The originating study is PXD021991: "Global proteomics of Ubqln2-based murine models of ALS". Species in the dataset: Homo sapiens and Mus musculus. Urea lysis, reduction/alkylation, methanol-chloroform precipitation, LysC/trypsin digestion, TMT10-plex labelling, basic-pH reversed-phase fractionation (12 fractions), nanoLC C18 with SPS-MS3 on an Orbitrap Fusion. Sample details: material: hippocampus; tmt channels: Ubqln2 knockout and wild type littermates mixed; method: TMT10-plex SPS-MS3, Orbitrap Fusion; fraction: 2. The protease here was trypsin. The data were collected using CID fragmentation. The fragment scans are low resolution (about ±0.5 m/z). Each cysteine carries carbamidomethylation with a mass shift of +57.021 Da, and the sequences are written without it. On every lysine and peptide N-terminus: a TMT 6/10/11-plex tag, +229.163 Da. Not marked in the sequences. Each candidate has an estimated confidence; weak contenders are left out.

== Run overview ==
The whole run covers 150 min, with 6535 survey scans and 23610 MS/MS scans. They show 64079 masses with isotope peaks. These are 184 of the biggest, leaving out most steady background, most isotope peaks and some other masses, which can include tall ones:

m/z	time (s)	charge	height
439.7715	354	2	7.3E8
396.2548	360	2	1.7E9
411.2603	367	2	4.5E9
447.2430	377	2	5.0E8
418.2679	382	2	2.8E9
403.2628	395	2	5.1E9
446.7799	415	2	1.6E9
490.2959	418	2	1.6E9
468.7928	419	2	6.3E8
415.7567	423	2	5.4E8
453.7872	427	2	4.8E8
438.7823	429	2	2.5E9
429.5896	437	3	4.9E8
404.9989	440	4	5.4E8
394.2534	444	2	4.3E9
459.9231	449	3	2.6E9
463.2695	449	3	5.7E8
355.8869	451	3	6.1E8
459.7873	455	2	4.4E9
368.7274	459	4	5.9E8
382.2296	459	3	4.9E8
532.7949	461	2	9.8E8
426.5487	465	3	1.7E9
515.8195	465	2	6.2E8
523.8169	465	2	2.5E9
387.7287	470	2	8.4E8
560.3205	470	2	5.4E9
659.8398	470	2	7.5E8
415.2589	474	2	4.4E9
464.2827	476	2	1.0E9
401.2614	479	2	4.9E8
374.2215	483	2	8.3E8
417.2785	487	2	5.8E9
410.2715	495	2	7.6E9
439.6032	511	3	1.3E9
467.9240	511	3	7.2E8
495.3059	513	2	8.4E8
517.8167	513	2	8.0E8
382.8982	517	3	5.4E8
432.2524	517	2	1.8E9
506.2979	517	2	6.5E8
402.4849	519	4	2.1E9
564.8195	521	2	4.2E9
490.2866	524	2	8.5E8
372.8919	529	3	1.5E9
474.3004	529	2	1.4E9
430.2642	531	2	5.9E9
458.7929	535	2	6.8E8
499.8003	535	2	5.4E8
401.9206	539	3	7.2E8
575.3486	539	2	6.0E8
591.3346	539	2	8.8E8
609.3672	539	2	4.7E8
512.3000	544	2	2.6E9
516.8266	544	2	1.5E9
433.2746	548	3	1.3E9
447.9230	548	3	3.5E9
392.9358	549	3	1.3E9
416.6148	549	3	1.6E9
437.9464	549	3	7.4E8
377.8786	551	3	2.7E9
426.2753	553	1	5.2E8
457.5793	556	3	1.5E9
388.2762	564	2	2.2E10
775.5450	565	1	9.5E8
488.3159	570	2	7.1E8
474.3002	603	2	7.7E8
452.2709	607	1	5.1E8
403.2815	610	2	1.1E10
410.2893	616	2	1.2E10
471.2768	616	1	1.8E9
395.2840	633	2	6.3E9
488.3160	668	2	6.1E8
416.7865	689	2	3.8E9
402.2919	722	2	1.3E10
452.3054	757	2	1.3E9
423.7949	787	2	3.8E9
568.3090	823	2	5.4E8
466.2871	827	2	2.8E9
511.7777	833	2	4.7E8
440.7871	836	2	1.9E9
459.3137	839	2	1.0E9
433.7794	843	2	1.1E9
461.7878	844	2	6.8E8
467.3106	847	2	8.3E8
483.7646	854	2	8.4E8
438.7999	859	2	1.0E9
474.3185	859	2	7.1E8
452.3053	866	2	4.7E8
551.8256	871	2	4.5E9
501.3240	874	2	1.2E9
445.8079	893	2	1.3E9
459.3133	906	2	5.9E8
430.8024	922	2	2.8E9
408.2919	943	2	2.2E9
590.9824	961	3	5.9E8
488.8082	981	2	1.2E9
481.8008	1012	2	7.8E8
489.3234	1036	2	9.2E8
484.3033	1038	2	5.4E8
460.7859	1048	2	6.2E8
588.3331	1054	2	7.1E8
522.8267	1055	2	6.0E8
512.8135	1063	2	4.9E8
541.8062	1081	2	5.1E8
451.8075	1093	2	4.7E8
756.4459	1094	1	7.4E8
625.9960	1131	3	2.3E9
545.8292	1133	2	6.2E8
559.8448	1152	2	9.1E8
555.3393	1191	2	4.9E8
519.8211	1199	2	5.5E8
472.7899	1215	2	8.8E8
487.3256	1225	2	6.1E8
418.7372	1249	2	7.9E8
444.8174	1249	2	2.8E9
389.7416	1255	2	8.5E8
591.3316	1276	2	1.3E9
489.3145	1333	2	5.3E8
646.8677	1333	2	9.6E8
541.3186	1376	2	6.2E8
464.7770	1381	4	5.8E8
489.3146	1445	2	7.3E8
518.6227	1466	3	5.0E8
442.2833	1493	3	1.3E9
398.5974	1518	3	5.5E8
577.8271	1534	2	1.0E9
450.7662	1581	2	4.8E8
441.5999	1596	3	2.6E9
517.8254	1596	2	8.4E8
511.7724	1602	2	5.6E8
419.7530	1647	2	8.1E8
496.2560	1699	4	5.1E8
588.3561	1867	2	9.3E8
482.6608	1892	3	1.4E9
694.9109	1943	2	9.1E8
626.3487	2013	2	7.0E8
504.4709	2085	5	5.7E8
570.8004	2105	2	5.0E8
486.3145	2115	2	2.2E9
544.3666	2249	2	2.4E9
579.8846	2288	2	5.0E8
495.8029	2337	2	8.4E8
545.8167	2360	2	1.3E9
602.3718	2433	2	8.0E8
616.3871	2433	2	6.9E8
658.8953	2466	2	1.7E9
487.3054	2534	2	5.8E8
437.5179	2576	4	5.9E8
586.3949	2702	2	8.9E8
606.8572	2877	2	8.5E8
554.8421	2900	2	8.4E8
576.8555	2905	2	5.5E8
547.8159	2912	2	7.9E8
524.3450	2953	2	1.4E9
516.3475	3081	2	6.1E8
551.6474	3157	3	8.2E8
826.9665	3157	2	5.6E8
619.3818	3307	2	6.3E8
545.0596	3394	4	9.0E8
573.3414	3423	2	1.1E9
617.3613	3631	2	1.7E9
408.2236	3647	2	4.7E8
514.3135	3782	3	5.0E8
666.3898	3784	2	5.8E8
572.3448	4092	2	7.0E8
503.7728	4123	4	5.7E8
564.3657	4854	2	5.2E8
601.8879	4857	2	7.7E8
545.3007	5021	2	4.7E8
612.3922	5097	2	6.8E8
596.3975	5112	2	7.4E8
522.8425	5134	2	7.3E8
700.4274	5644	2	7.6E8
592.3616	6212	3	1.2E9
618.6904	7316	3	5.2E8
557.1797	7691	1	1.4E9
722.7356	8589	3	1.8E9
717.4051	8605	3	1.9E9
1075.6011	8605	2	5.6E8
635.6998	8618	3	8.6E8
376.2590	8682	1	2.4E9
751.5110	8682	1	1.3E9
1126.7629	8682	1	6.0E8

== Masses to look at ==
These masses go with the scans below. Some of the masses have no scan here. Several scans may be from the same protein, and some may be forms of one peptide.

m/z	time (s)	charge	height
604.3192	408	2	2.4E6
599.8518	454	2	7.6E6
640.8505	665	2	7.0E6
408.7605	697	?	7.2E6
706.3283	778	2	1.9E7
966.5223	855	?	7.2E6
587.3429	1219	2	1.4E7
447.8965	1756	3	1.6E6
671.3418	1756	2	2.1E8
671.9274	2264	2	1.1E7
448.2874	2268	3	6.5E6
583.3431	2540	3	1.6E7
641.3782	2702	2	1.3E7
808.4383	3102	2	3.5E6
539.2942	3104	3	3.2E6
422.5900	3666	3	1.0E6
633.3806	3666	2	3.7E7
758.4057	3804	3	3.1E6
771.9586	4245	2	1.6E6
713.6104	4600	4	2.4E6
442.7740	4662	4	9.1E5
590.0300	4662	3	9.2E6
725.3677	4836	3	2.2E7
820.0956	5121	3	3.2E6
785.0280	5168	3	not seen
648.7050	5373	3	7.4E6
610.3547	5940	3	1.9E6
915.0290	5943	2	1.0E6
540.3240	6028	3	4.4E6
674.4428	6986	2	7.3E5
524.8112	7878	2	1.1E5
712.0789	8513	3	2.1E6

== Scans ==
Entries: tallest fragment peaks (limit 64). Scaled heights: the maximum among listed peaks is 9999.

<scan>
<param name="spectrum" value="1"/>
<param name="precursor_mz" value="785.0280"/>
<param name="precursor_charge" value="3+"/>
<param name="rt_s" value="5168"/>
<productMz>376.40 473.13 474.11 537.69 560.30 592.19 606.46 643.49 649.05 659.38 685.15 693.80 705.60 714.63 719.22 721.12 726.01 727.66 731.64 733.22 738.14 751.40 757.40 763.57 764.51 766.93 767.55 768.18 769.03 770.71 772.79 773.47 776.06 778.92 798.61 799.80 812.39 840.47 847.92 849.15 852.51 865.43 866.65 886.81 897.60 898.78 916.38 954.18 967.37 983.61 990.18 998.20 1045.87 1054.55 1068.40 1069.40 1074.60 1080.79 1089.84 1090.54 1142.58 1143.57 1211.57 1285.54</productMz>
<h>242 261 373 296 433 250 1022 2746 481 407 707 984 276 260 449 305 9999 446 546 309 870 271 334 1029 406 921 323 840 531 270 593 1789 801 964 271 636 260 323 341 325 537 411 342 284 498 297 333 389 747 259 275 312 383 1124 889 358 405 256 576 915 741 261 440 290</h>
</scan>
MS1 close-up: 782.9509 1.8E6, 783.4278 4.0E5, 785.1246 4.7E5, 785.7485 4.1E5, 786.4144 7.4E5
Peak annotations:
mz,ion
474.11,y4
967.37,y8
1068.40,y9
916.38,y16^2
1285.54,b9
643.49,b9^2
693.80,b10^2
1054.55,b16^2
778.92,p-18^3
1069.40,y9 isotope
Candidates: {"EYFNSSTNLTDSCMDLAR": "high, 85%"}

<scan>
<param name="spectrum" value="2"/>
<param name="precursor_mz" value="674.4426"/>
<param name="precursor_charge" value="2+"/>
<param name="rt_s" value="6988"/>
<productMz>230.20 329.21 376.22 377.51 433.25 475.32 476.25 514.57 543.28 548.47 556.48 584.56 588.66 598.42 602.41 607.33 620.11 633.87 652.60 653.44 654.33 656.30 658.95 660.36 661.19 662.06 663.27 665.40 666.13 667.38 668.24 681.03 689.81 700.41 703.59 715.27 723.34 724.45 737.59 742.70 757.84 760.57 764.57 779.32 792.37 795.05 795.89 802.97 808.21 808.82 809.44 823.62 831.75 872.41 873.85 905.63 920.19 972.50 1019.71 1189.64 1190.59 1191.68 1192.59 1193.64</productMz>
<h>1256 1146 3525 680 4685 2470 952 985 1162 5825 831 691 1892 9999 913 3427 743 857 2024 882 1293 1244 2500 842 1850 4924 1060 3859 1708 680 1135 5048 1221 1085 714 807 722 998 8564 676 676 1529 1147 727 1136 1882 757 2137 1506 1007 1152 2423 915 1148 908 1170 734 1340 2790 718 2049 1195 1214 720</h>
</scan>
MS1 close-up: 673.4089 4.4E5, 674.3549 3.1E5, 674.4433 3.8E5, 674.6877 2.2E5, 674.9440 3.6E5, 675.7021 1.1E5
Peak annotations:
mz,ion
376.22,y1
475.32,y2
588.66,y3
792.37,y5
905.63,y6
1019.71,y8
329.21,b1
556.48,b4
760.57,b6
972.50,b8
742.70,b6-18
665.40,p-18^2
476.25,y2 isotope
Candidates: {"VGGLGFLVK": "very high, 99%"}

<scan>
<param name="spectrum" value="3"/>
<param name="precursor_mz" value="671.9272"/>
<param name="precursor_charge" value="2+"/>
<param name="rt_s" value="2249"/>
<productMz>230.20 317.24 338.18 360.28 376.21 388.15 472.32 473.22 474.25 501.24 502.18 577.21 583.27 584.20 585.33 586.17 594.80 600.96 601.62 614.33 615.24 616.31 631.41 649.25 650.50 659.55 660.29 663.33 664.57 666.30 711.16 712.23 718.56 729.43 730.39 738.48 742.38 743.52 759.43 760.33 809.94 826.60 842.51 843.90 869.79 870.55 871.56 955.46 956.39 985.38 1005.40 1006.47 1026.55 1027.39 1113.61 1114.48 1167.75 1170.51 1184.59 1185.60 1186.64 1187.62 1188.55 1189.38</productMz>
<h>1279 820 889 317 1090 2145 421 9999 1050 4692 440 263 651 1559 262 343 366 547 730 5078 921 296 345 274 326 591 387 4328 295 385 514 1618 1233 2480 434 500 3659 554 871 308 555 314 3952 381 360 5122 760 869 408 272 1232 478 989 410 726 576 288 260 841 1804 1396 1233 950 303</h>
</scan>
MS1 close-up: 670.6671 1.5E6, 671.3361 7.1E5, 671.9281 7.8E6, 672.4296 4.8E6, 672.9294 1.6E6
Peak annotations:
mz,ion
376.21,y1
729.43,y4
842.51,y5
955.46,y6
1026.55,y7
317.24,b1
388.15,b2
501.24,b3
614.33,b4
742.38,b5
870.55,b6
583.27,y3-18
584.20,y3-17
360.28,a2
473.22,y2 or a3
663.33,p-18^2
502.18,b3 isotope
585.33,y3-17 isotope
615.24,b4 isotope
730.39,y4 isotope
743.52,b5 isotope
871.56,b6 isotope
956.39,y6 isotope
1027.39,y7 isotope
Candidates: {"SALIQQPK": "very high, 99%"}

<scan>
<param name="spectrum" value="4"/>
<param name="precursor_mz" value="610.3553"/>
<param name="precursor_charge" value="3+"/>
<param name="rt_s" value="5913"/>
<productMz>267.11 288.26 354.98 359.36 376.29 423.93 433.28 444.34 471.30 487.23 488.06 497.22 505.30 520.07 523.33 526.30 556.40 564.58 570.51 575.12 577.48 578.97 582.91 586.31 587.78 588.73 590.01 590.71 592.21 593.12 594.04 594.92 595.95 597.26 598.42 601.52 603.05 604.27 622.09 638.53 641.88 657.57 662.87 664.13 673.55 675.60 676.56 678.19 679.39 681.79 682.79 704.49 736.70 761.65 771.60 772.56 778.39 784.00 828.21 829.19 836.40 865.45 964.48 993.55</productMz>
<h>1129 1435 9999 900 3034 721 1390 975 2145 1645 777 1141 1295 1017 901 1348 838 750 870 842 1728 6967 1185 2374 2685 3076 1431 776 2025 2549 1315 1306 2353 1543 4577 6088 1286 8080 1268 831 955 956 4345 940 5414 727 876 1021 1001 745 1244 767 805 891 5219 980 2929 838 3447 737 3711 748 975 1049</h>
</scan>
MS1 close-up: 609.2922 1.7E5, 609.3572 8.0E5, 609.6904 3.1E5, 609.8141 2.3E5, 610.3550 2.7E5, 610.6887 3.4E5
Peak annotations:
mz,ion
288.26,y2
487.23,y4
586.31,y5
836.40,y7
964.48,y8
526.30,y9^2
582.91,y10^2
471.30,b2
778.39,b5
865.45,b6
993.55,b7
497.22,b7^2
578.97,b8^2
771.60,b12^2
828.21,b13^2
662.87,b10-18^2
604.27,p-18^3
Candidates: {"LQPPLSQYSVQALR": "very high, 99%"}

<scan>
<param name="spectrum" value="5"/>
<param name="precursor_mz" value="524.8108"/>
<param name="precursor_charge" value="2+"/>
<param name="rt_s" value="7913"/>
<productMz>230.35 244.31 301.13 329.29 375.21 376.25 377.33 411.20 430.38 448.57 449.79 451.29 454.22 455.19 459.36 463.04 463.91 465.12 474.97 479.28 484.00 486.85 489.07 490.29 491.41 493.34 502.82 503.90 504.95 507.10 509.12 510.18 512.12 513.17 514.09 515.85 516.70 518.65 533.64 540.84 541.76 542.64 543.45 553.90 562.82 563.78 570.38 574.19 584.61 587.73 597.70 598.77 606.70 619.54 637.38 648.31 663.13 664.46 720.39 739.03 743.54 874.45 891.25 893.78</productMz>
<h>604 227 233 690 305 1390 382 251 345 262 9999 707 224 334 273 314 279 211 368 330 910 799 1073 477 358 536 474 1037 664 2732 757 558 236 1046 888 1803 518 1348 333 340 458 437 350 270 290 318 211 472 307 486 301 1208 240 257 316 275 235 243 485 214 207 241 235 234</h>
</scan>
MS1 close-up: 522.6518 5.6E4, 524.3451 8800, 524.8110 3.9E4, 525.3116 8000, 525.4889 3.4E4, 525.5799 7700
Peak annotations: none
Candidates: no peptide assigned

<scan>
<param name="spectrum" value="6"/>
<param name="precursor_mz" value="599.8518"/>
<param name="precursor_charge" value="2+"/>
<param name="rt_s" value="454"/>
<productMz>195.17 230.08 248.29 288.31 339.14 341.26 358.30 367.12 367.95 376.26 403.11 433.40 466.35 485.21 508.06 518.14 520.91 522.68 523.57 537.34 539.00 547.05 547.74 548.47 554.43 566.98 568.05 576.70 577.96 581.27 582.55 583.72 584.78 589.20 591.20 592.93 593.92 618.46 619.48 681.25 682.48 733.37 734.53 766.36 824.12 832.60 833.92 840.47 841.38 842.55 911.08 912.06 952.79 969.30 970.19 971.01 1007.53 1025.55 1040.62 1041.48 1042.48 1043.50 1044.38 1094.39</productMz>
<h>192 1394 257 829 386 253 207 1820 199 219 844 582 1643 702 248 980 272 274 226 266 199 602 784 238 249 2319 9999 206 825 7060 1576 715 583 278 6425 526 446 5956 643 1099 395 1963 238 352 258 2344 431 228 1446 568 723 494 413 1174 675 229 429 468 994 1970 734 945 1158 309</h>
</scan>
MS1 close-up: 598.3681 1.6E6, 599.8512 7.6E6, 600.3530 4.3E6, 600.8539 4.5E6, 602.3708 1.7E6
Peak annotations:
mz,ion
376.26,y1
433.40,y2
618.46,y4
733.37,y5
832.60,y6
367.12,b1
466.35,b2
581.27,b3
766.36,b5
339.14,a1
591.20,p-18^2
367.95,b1 isotope
619.48,y4 isotope
734.53,y5 isotope
Candidates: {"HVDANGK": "very high, 99%"}

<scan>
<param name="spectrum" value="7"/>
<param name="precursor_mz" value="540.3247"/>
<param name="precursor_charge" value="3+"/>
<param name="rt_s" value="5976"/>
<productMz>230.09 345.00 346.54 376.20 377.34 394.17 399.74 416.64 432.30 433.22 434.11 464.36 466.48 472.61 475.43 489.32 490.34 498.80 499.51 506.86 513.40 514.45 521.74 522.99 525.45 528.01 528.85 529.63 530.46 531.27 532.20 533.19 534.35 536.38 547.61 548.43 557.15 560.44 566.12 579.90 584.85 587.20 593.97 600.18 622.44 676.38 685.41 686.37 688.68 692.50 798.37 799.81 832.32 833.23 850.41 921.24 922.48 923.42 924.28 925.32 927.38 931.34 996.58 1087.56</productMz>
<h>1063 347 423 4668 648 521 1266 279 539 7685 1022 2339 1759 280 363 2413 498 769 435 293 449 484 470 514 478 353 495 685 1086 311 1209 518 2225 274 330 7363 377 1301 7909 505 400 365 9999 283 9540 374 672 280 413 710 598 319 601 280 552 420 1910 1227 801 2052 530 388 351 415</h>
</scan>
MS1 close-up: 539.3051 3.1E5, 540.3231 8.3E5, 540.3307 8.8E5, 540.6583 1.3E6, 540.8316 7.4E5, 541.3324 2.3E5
Peak annotations:
mz,ion
376.20,y1
489.32,y2
560.44,y3
832.32,b5
931.34,b6
466.48,b6^2
530.46,b7^2
566.12,b8^2
622.44,b9^2
534.35,p-18^3
377.34,y1 isotope
490.34,y2 isotope
833.23,b5 isotope
Candidates: {"SESIWVQALK": "high, 90%"}

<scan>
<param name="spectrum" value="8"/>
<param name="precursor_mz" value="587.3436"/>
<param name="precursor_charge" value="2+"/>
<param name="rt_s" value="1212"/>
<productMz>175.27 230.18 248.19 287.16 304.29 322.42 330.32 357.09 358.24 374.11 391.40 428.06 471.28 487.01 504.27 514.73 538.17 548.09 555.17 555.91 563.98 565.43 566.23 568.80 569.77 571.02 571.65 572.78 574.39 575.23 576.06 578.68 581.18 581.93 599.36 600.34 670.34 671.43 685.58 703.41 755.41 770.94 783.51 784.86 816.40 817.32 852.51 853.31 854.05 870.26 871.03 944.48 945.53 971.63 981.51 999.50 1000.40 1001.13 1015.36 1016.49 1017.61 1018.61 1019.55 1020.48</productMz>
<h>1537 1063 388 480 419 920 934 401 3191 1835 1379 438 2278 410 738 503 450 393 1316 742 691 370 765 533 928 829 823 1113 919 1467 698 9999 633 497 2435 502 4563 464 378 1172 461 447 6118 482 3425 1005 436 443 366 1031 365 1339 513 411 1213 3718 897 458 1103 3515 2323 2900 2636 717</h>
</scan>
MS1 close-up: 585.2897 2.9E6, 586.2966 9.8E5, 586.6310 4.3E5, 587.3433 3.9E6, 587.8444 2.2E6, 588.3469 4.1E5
Peak annotations:
mz,ion
175.27,y1
304.29,y2
504.27,y4
575.23,y5
703.41,y6
816.40,y7
358.24,b1
471.28,b2
599.36,b3
670.34,b4
783.51,b5
999.50,b7
287.16,y2-17
374.11,y3-17
852.51,b6-18
981.51,b7-18
330.32,a1
971.63,a7
578.68,p-18^2
576.06,y5 isotope
600.34,b3 isotope
671.43,b4 isotope
817.32,y7 isotope
1000.40,b7 isotope
Candidates: {"QLQAISER": "very high, 99%"}

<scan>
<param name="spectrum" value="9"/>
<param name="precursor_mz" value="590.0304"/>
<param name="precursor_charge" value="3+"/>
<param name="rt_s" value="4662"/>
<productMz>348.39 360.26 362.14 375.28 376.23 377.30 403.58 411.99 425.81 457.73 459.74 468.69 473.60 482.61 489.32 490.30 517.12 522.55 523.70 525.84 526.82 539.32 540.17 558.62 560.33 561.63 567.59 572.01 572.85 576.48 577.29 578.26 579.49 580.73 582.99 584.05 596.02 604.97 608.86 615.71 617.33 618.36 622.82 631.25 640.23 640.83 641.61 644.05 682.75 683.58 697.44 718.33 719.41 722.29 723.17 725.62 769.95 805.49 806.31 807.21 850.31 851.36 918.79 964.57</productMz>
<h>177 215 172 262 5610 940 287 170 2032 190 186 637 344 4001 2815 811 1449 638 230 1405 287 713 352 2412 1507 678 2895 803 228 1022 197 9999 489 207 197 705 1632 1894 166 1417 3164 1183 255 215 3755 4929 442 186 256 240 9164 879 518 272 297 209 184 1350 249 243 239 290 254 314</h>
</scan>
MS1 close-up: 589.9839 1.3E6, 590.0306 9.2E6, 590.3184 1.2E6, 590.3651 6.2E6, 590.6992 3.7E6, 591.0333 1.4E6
Peak annotations:
mz,ion
376.23,y1
489.32,y2
560.33,y3
617.33,y4
718.33,y5
805.49,y6
425.81,b5^2
482.61,b6^2
525.84,b7^2
576.48,b8^2
604.97,b9^2
640.83,b10^2
596.02,b9-18^2
377.30,y1 isotope
490.30,y2 isotope
618.36,y4 isotope
719.41,y5 isotope
806.31,y6 isotope
Candidates: {"LHEIQISTGAIK": "very high, 99%"}

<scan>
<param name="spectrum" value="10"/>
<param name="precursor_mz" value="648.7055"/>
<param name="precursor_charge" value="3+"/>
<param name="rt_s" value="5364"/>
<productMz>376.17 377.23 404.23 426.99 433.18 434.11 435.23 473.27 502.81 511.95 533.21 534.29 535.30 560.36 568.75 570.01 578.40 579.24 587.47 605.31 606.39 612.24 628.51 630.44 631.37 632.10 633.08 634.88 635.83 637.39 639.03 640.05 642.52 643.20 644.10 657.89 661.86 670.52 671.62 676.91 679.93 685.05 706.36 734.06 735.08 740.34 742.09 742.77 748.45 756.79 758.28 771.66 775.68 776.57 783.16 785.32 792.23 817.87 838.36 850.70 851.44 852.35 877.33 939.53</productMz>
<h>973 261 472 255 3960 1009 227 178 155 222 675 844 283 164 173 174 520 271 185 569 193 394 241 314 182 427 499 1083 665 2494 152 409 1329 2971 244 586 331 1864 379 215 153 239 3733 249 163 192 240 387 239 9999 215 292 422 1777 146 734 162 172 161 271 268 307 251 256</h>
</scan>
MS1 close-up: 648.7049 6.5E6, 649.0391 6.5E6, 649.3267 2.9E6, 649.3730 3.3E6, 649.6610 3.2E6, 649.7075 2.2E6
Peak annotations:
mz,ion
376.17,y1
433.18,y2
534.29,y3
605.31,y4
634.88,b11^2
670.52,b12^2
706.36,b13^2
404.23,a2
756.79,y14^2 or b14^2
377.23,y1 isotope
434.11,y2 isotope
535.30,y3 isotope
606.39,y4 isotope
Candidates: {"AMPSNSPVAALAATGK": "high, 90%"}

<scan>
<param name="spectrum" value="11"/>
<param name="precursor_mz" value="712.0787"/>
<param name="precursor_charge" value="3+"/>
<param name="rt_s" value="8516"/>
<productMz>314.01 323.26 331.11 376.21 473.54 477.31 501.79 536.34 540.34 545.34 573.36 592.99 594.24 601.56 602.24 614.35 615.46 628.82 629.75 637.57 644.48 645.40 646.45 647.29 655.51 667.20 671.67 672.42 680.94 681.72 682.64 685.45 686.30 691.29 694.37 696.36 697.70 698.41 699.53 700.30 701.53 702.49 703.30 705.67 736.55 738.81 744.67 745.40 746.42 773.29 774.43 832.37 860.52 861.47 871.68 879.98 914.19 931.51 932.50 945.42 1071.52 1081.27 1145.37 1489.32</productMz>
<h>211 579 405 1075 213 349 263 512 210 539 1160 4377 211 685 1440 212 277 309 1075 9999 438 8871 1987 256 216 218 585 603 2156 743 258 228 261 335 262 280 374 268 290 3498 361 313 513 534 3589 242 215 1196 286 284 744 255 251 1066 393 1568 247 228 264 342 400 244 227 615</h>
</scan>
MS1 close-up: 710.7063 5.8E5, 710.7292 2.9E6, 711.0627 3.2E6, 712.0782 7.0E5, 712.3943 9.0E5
Peak annotations:
mz,ion
376.21,y1
477.31,y2
645.40,y4
323.26,y4^2
774.43,y5
861.47,y6
932.50,y7
331.11,b1
685.45,b5
832.37,b6
501.79,b8^2
545.34,b9^2
602.24,b10^2
637.57,b11^2
680.94,b12^2
745.40,b13^2
879.98,b16^2
536.34,b9-18^2
592.99,b10-18^2
736.55,b13-18^2
646.45,y4 isotope
Candidates: {"TPIGSFLGSLASQ(+0.98)PATK": "very high, 98%"}

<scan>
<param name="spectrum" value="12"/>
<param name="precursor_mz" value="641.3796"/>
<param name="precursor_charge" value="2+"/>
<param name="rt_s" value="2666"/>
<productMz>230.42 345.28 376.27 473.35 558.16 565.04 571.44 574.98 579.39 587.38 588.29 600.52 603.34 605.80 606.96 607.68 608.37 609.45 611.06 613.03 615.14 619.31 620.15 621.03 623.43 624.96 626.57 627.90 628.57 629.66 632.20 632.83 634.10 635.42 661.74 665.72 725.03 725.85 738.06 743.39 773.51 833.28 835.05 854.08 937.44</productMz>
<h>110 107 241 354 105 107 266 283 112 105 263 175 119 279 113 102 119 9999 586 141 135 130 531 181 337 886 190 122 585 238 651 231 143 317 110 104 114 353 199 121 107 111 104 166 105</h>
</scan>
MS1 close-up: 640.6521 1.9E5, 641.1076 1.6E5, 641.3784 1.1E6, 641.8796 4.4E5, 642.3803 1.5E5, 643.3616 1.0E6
Peak annotations:
mz,ion
376.27,y1
571.44,b3
Candidates: {"DLLM(+15.99)STK": "moderate, 80%"}

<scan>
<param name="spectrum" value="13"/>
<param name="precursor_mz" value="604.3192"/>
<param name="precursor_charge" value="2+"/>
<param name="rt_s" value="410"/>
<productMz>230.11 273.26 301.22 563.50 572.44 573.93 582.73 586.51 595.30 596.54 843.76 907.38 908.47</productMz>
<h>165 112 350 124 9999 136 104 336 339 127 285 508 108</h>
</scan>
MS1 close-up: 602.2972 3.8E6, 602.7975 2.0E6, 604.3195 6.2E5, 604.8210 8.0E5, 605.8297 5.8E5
Peak annotations:
mz,ion
907.38,y9
301.22,b1
273.26,a1
595.30,p-18^2
908.47,y9 isotope
Candidates: {"APAASM(+15.99)SATR": "low, 60%"}

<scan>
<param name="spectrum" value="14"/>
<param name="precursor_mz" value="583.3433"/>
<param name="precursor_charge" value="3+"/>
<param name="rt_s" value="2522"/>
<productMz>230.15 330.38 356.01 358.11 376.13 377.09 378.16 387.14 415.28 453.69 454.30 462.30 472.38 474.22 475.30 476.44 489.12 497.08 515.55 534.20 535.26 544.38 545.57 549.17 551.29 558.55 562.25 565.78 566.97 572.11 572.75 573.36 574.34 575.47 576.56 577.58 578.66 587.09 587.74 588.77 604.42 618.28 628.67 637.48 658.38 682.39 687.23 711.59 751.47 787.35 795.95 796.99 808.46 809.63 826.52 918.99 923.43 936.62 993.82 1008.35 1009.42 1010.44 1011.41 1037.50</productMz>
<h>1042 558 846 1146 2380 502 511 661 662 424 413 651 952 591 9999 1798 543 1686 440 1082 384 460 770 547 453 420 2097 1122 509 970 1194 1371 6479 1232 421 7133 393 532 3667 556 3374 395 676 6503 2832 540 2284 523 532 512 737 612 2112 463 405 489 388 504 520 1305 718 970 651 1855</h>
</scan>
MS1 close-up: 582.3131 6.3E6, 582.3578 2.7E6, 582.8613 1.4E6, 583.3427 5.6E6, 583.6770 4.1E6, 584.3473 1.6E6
Peak annotations:
mz,ion
376.13,y1
475.30,y2
574.34,y3
711.59,y4
497.08,y7^2
472.38,b2
658.38,b4
923.43,b7
462.30,b7^2
1037.50,b8
587.74,b9^2
637.48,b10^2
687.23,b11^2
358.11,y1-18
808.46,y5-17
454.30,b2-18
577.58,p-18^3
377.09,y1 isotope
476.44,y2 isotope
575.47,y3 isotope
809.63,y5-17 isotope
Candidates: {"LEDAPPANHVVK": "very high, 99%"}

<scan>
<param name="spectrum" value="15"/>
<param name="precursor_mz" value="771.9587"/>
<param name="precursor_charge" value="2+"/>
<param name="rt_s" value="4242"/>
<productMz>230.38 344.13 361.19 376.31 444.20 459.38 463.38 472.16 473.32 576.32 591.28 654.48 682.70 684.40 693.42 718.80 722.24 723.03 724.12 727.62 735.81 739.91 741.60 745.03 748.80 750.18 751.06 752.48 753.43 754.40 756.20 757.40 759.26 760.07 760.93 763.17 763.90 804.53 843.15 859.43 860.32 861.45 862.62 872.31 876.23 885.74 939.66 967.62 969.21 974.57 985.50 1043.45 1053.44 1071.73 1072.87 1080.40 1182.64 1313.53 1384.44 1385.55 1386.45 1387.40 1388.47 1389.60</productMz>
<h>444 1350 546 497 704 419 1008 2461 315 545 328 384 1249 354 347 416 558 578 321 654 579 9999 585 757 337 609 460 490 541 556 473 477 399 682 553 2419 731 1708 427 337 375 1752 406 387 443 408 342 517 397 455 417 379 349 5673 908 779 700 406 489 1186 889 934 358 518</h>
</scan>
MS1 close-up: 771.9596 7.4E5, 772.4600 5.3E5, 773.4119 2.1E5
Peak annotations:
mz,ion
376.31,y1
463.38,y2
576.32,y3
804.53,y5
861.45,y6
974.57,y7
1071.73,y8
344.13,b1
472.16,b2
682.70,b4
967.62,b7
1182.64,y9-17
444.20,a2
654.48,a4
763.17,p-18^2
473.32,b2 isotope
862.62,y6 isotope
1072.87,y8 isotope
Candidates: {"NQPLGPMLSK": "very high, 99%"}

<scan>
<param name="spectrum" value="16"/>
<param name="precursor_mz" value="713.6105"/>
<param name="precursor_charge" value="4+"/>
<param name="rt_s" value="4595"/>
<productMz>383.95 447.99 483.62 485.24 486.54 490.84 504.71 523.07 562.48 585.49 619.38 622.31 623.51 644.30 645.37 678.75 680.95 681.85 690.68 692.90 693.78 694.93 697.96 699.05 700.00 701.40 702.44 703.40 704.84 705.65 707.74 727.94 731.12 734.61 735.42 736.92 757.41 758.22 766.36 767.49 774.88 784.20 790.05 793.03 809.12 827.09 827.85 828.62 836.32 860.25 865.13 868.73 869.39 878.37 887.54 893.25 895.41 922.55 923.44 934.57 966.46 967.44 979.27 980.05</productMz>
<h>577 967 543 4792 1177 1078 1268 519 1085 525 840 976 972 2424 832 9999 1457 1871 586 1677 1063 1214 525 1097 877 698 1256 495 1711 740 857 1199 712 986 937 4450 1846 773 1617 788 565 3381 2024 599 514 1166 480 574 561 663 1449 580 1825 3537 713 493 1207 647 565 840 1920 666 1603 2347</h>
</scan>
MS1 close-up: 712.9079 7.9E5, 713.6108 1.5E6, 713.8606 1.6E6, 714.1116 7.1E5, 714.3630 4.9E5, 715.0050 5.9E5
Peak annotations:
mz,ion
485.24,y4
622.31,y5
766.36,y7
895.41,y8
966.46,y9
734.61,y14^2
865.13,y16^2
922.55,y17^2
644.30,b4
757.41,b5
504.71,b7^2
562.48,b8^2
619.38,b9^2
692.90,b10^2
793.03,b12^2
836.32,b13^2
934.57,b15-18^2
979.27,b16^2 or y18^2
645.37,b4 isotope
758.22,b5 isotope
767.49,y7 isotope
967.44,y9 isotope
Candidates: {"TPSELHNDNFSLSTIAEGSHPNVR": "very high, 99%"}

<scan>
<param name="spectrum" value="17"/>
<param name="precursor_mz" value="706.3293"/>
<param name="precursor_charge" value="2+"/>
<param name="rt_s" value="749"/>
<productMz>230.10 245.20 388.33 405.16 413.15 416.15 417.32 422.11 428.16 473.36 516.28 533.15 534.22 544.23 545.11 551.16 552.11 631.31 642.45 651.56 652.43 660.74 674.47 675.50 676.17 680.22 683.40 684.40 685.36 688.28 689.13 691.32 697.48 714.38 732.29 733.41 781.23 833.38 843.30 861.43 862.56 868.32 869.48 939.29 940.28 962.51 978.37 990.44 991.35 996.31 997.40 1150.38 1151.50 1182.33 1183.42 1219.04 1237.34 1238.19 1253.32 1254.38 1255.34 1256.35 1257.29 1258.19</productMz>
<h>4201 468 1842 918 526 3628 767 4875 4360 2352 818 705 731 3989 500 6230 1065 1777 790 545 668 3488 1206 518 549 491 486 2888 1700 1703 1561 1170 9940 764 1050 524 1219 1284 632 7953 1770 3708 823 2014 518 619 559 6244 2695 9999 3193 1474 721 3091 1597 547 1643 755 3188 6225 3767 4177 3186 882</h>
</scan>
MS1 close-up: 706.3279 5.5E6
Peak annotations:
mz,ion
422.11,y3
551.16,y4
680.22,y5
781.23,y6
868.32,y7
939.29,y8
996.31,y9
416.15,b1
473.36,b2
544.23,b3
631.31,b4
732.29,b5
861.43,b6
990.44,b7
1150.38,b8
1237.34,b9
245.20,y2-17
405.16,y3-17
533.15,y4-18
534.22,y4-17
978.37,y9-18
714.38,b5-18
843.30,b6-18
388.33,a1
516.28,a3
833.38,a6
962.51,a7
697.48,p-18^2
417.32,b1 isotope
545.11,b3 isotope
552.11,y4 isotope
733.41,b5 isotope
862.56,b6 isotope
869.48,y7 isotope
940.28,y8 isotope
991.35,b7 isotope
997.40,y9 isotope
1151.50,b8 isotope
1238.19,b9 isotope
Candidates: {"WGASTEECSR": "very high, 99%"}

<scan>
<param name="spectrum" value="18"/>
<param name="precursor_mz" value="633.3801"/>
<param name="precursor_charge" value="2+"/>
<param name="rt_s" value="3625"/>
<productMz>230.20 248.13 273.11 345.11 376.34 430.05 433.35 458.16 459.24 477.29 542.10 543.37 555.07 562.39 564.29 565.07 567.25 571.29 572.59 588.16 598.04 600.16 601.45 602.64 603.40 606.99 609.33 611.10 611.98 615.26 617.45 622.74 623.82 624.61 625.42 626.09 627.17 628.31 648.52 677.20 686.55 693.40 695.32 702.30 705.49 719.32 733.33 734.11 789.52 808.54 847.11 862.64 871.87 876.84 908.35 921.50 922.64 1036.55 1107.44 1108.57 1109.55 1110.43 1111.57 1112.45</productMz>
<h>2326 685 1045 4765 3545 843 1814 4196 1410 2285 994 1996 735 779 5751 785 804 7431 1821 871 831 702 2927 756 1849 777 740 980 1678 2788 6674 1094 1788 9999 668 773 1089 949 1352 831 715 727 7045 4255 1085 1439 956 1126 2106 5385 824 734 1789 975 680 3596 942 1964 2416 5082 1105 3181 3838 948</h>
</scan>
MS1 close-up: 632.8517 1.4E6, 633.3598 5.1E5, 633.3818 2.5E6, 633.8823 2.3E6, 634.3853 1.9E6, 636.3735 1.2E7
Peak annotations:
mz,ion
376.34,y1
477.29,y2
564.29,y3
695.32,y4
808.54,y5
921.50,y6
345.11,b1
458.16,b2
571.29,b3
702.30,b4
789.52,b5
543.37,a3
624.61,p-18^2
922.64,y6 isotope
Candidates: {"DLLMSTK": "very high, 99%"}

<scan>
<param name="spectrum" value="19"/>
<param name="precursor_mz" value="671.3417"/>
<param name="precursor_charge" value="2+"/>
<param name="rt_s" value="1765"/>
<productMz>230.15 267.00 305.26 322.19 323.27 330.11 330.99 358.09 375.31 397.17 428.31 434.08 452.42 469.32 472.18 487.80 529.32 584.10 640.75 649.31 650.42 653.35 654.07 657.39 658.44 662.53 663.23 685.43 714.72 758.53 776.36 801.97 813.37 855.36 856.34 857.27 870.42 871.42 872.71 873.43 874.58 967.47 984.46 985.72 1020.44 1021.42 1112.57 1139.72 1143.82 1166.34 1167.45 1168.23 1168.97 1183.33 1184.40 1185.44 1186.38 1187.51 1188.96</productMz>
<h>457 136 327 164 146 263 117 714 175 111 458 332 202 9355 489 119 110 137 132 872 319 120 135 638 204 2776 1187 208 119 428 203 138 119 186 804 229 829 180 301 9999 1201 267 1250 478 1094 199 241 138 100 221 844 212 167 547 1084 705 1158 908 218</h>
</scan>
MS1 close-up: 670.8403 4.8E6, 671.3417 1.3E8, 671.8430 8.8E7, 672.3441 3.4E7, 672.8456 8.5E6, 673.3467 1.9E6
Peak annotations:
mz,ion
469.32,y3
685.43,y5
870.42,y7
984.46,y8
358.09,b1
472.18,b2
657.39,b4
758.53,b5
873.43,b6
1020.44,b7
1167.45,b8
305.26,y2-17
967.47,y8-17
856.34,b6-17
330.11,a1
662.53,p-18^2
663.23,p-17^2
658.44,b4 isotope
857.27,b6-17 isotope
871.42,y7 isotope
874.58,b6 isotope
1021.42,b7 isotope
Candidates: {"QNGQTDFFR": "very high, 99%"}

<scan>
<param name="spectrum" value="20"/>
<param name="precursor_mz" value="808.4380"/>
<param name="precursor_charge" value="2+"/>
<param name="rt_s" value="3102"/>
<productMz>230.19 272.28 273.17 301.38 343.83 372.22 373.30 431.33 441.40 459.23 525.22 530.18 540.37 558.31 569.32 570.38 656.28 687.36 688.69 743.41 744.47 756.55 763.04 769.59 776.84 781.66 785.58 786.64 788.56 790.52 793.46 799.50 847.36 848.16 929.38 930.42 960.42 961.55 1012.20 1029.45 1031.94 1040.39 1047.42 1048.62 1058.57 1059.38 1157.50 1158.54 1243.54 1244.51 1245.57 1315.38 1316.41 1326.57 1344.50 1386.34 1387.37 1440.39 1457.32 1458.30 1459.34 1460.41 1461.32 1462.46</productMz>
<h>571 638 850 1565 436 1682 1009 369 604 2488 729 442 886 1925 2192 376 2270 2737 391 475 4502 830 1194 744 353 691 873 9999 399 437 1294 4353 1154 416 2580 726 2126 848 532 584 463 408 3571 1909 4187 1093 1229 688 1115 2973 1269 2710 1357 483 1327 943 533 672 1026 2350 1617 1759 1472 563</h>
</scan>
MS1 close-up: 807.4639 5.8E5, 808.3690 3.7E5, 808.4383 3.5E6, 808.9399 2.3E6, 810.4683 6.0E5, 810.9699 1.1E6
Peak annotations:
mz,ion
272.28,y2
569.32,y5
656.28,y6
929.38,y8
1058.57,y9
1157.50,y10
1244.51,y11
372.22,b2
459.23,b3
558.31,b4
687.36,b5
847.36,b6
960.42,b7
1047.42,b8
1243.54,b10
1344.50,b11
1040.39,y9-18
540.37,b4-18
1029.45,b8-18
1326.57,b11-18
273.17,a1
431.33,a3
799.50,p-18^2
570.38,y5 isotope
930.42,y8 isotope
961.55,b7 isotope
1059.38,y9 isotope
1158.54,y10 isotope
1245.57,y11 isotope
Candidates: {"AASVECISPVTPR": "very high, 99%"}

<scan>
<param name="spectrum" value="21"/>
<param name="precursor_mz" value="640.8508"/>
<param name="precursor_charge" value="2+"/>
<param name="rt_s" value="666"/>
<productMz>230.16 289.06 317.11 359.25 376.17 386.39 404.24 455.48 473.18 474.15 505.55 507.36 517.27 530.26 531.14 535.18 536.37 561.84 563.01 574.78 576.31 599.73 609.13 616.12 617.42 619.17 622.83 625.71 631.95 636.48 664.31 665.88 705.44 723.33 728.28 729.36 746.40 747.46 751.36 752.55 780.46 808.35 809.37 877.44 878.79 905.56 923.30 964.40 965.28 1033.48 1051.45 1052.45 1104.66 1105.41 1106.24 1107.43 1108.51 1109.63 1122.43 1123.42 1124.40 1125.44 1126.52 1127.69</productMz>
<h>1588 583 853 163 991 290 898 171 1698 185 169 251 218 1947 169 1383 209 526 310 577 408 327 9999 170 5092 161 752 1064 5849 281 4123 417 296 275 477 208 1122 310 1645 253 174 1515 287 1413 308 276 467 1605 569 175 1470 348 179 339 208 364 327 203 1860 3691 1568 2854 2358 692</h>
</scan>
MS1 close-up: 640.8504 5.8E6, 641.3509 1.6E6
Peak annotations:
mz,ion
473.18,y2
530.26,y3
617.42,y4
746.40,y5
877.44,y6
964.40,y7
317.11,b1
404.24,b2
535.18,b3
664.31,b4
751.36,b5
808.35,b6
905.56,b7
728.28,y5-18
386.39,b2-18
517.27,b3-18
289.06,a1
507.36,a3
723.33,a5
376.17,y1 or a2
631.95,p-18^2
474.15,y2 isotope
531.14,y3 isotope
536.37,b3 isotope
747.46,y5 isotope
752.55,b5 isotope
809.37,b6 isotope
965.28,y7 isotope
Candidates: {"SSMESGPK": "very high, 99%"}

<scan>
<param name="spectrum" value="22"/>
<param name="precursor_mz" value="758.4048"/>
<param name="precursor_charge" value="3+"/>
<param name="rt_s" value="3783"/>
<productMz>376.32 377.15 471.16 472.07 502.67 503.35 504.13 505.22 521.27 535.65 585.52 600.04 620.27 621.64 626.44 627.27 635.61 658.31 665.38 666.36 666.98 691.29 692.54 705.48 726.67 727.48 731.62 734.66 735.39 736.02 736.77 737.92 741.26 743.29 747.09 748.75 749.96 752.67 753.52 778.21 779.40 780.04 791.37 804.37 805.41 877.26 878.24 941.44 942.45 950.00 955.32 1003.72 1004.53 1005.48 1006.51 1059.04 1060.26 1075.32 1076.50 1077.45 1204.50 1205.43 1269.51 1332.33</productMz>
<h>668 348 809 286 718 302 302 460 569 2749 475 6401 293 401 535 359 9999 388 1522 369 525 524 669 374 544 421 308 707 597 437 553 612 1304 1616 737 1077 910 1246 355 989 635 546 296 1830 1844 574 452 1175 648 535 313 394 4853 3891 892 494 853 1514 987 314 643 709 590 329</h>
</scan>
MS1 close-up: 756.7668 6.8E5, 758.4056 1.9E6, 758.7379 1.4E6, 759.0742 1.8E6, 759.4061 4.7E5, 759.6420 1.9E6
Peak annotations:
mz,ion
376.32,y1
505.22,y2
665.38,y3
778.21,y4
1004.53,y6
1075.32,y7
1204.50,y8
666.98,y9^2
735.39,y10^2
521.27,b2
620.27,b3
691.29,b4
804.37,b5
941.44,b6
471.16,b6^2
535.65,b7^2
600.04,b8^2
1269.51,b9
635.61,b9^2
748.75,b11^2
805.41,b12^2
504.13,b2-17
752.67,p-18^3
666.36,y3 isotope
779.40,y4 isotope
942.45,b6 isotope
1005.48,y6 isotope
1076.50,y7 isotope
Candidates: {"YQVAIHQEAPEICEK": "very high, 99%"}

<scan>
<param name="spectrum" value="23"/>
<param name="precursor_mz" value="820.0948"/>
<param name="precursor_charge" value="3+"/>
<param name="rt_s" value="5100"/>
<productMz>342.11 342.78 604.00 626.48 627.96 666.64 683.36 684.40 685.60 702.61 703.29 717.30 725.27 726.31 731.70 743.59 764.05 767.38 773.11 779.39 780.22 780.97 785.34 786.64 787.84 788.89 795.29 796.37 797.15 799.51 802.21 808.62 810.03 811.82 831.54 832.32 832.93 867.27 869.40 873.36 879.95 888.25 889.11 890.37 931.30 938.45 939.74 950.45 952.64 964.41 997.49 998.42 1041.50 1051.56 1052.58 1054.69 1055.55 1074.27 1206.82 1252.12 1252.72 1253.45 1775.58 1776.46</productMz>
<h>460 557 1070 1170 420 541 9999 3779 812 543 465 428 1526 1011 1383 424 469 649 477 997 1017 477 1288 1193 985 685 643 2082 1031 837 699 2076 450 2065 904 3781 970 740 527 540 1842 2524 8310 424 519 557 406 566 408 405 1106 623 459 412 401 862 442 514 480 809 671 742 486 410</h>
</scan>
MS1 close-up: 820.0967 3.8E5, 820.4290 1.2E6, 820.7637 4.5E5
Peak annotations:
mz,ion
683.36,y6
342.11,y6^2
796.37,y7
1206.82,y11
604.00,y11^2
731.70,y14^2
795.29,y16^2
952.64,y20^2
626.48,b6
725.27,b7
869.40,b9
997.49,b11
1054.69,b12
1252.72,b14
832.32,b18^2
888.25,b19^2
779.39,y7-17
786.64,y16-18^2
879.95,b19-18^2 or b19-17^2
684.40,y6 isotope
998.42,b11 isotope
1055.55,b12 isotope
Candidates: {"GGPGGAVGSGAGPTPELALPPCGPR": "high, 90%"}

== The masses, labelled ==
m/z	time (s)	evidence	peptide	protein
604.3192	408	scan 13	APAASM(+15.99)SATR (uncertain)	Shc3, if the peptide is right
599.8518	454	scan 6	HVDANGK	Tsg101
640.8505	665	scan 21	SSMESGPK	Gprasp1
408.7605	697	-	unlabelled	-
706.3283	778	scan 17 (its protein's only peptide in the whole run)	WGASTEECSR	Ksr1 (rests on one peptide)
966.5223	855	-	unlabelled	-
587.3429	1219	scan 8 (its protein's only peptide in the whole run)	QLQAISER	Washc1 (rests on one peptide)
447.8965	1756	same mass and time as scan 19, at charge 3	QNGQTDFFR	Tnr
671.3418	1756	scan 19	QNGQTDFFR	Tnr
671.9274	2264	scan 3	SALIQQPK	Pam
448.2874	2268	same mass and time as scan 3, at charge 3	SALIQQPK	Pam
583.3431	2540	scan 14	LEDAPPANHVVK	Nos1
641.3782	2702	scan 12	DLLM(+15.99)STK (uncertain)	Nbea, if the peptide is right
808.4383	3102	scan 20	AASVECISPVTPR	Shc3
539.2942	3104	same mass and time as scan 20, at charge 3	AASVECISPVTPR	Shc3
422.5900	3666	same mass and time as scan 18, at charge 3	DLLMSTK	Nbea
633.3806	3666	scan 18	DLLMSTK	Nbea
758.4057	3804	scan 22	YQVAIHQEAPEICEK	Ate1 (or a close relative)
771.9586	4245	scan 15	NQPLGPMLSK	Shc3
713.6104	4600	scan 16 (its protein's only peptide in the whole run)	TPSELHNDNFSLSTIAEGSHPNVR	Cspg5 (rests on one peptide)
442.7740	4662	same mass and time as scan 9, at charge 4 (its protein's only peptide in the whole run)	LHEIQISTGAIK	Brinp1 (rests on one peptide)
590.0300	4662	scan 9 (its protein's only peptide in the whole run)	LHEIQISTGAIK	Brinp1 (rests on one peptide)
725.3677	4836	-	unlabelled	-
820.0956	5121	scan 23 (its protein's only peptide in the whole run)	GGPGGAVGSGAGPTPELALPPCGPR	Ccdc85b (rests on one peptide)
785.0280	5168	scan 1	EYFNSSTNLTDSCMDLAR	Nbas
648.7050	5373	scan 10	AMPSNSPVAALAATGK	Vapb
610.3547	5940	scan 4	LQPPLSQYSVQALR	Tnr
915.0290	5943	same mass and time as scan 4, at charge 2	LQPPLSQYSVQALR	Tnr
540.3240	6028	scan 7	SESIWVQALK	Nbea
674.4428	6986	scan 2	VGGLGFLVK	Nos1
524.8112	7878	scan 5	unlabelled	-
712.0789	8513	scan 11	TPIGSFLGSLASQ(+0.98)PATK	Acat1

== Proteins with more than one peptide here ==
- Scans 2 and 14: 2 peptides of Nitric oxide synthase 1 (Nos1, Q9Z0J4). These scans cover residues 25-33 and 1051-1062 of its 1429 residues.
- Scans 4 and 19: 2 peptides of Tenascin-R (Tnr, Q8BYI9). These scans cover residues 552-565 and 1184-1192 of its 1358 residues.
- Scans 7 and 18: 2 peptides of Neurobeachin (Nbea, Q9EPN1). These scans cover residues 748-757 and 1016-1022 of its 2936 residues. Scan 12 may belong here too.
- Scans 15 and 20: 2 peptides of Src homology 2 domain-containing transforming protein C3 (Shc3, A0A5F8MPM1). These scans cover residues 462-484 of its 594 residues. Scan 13 may belong here too.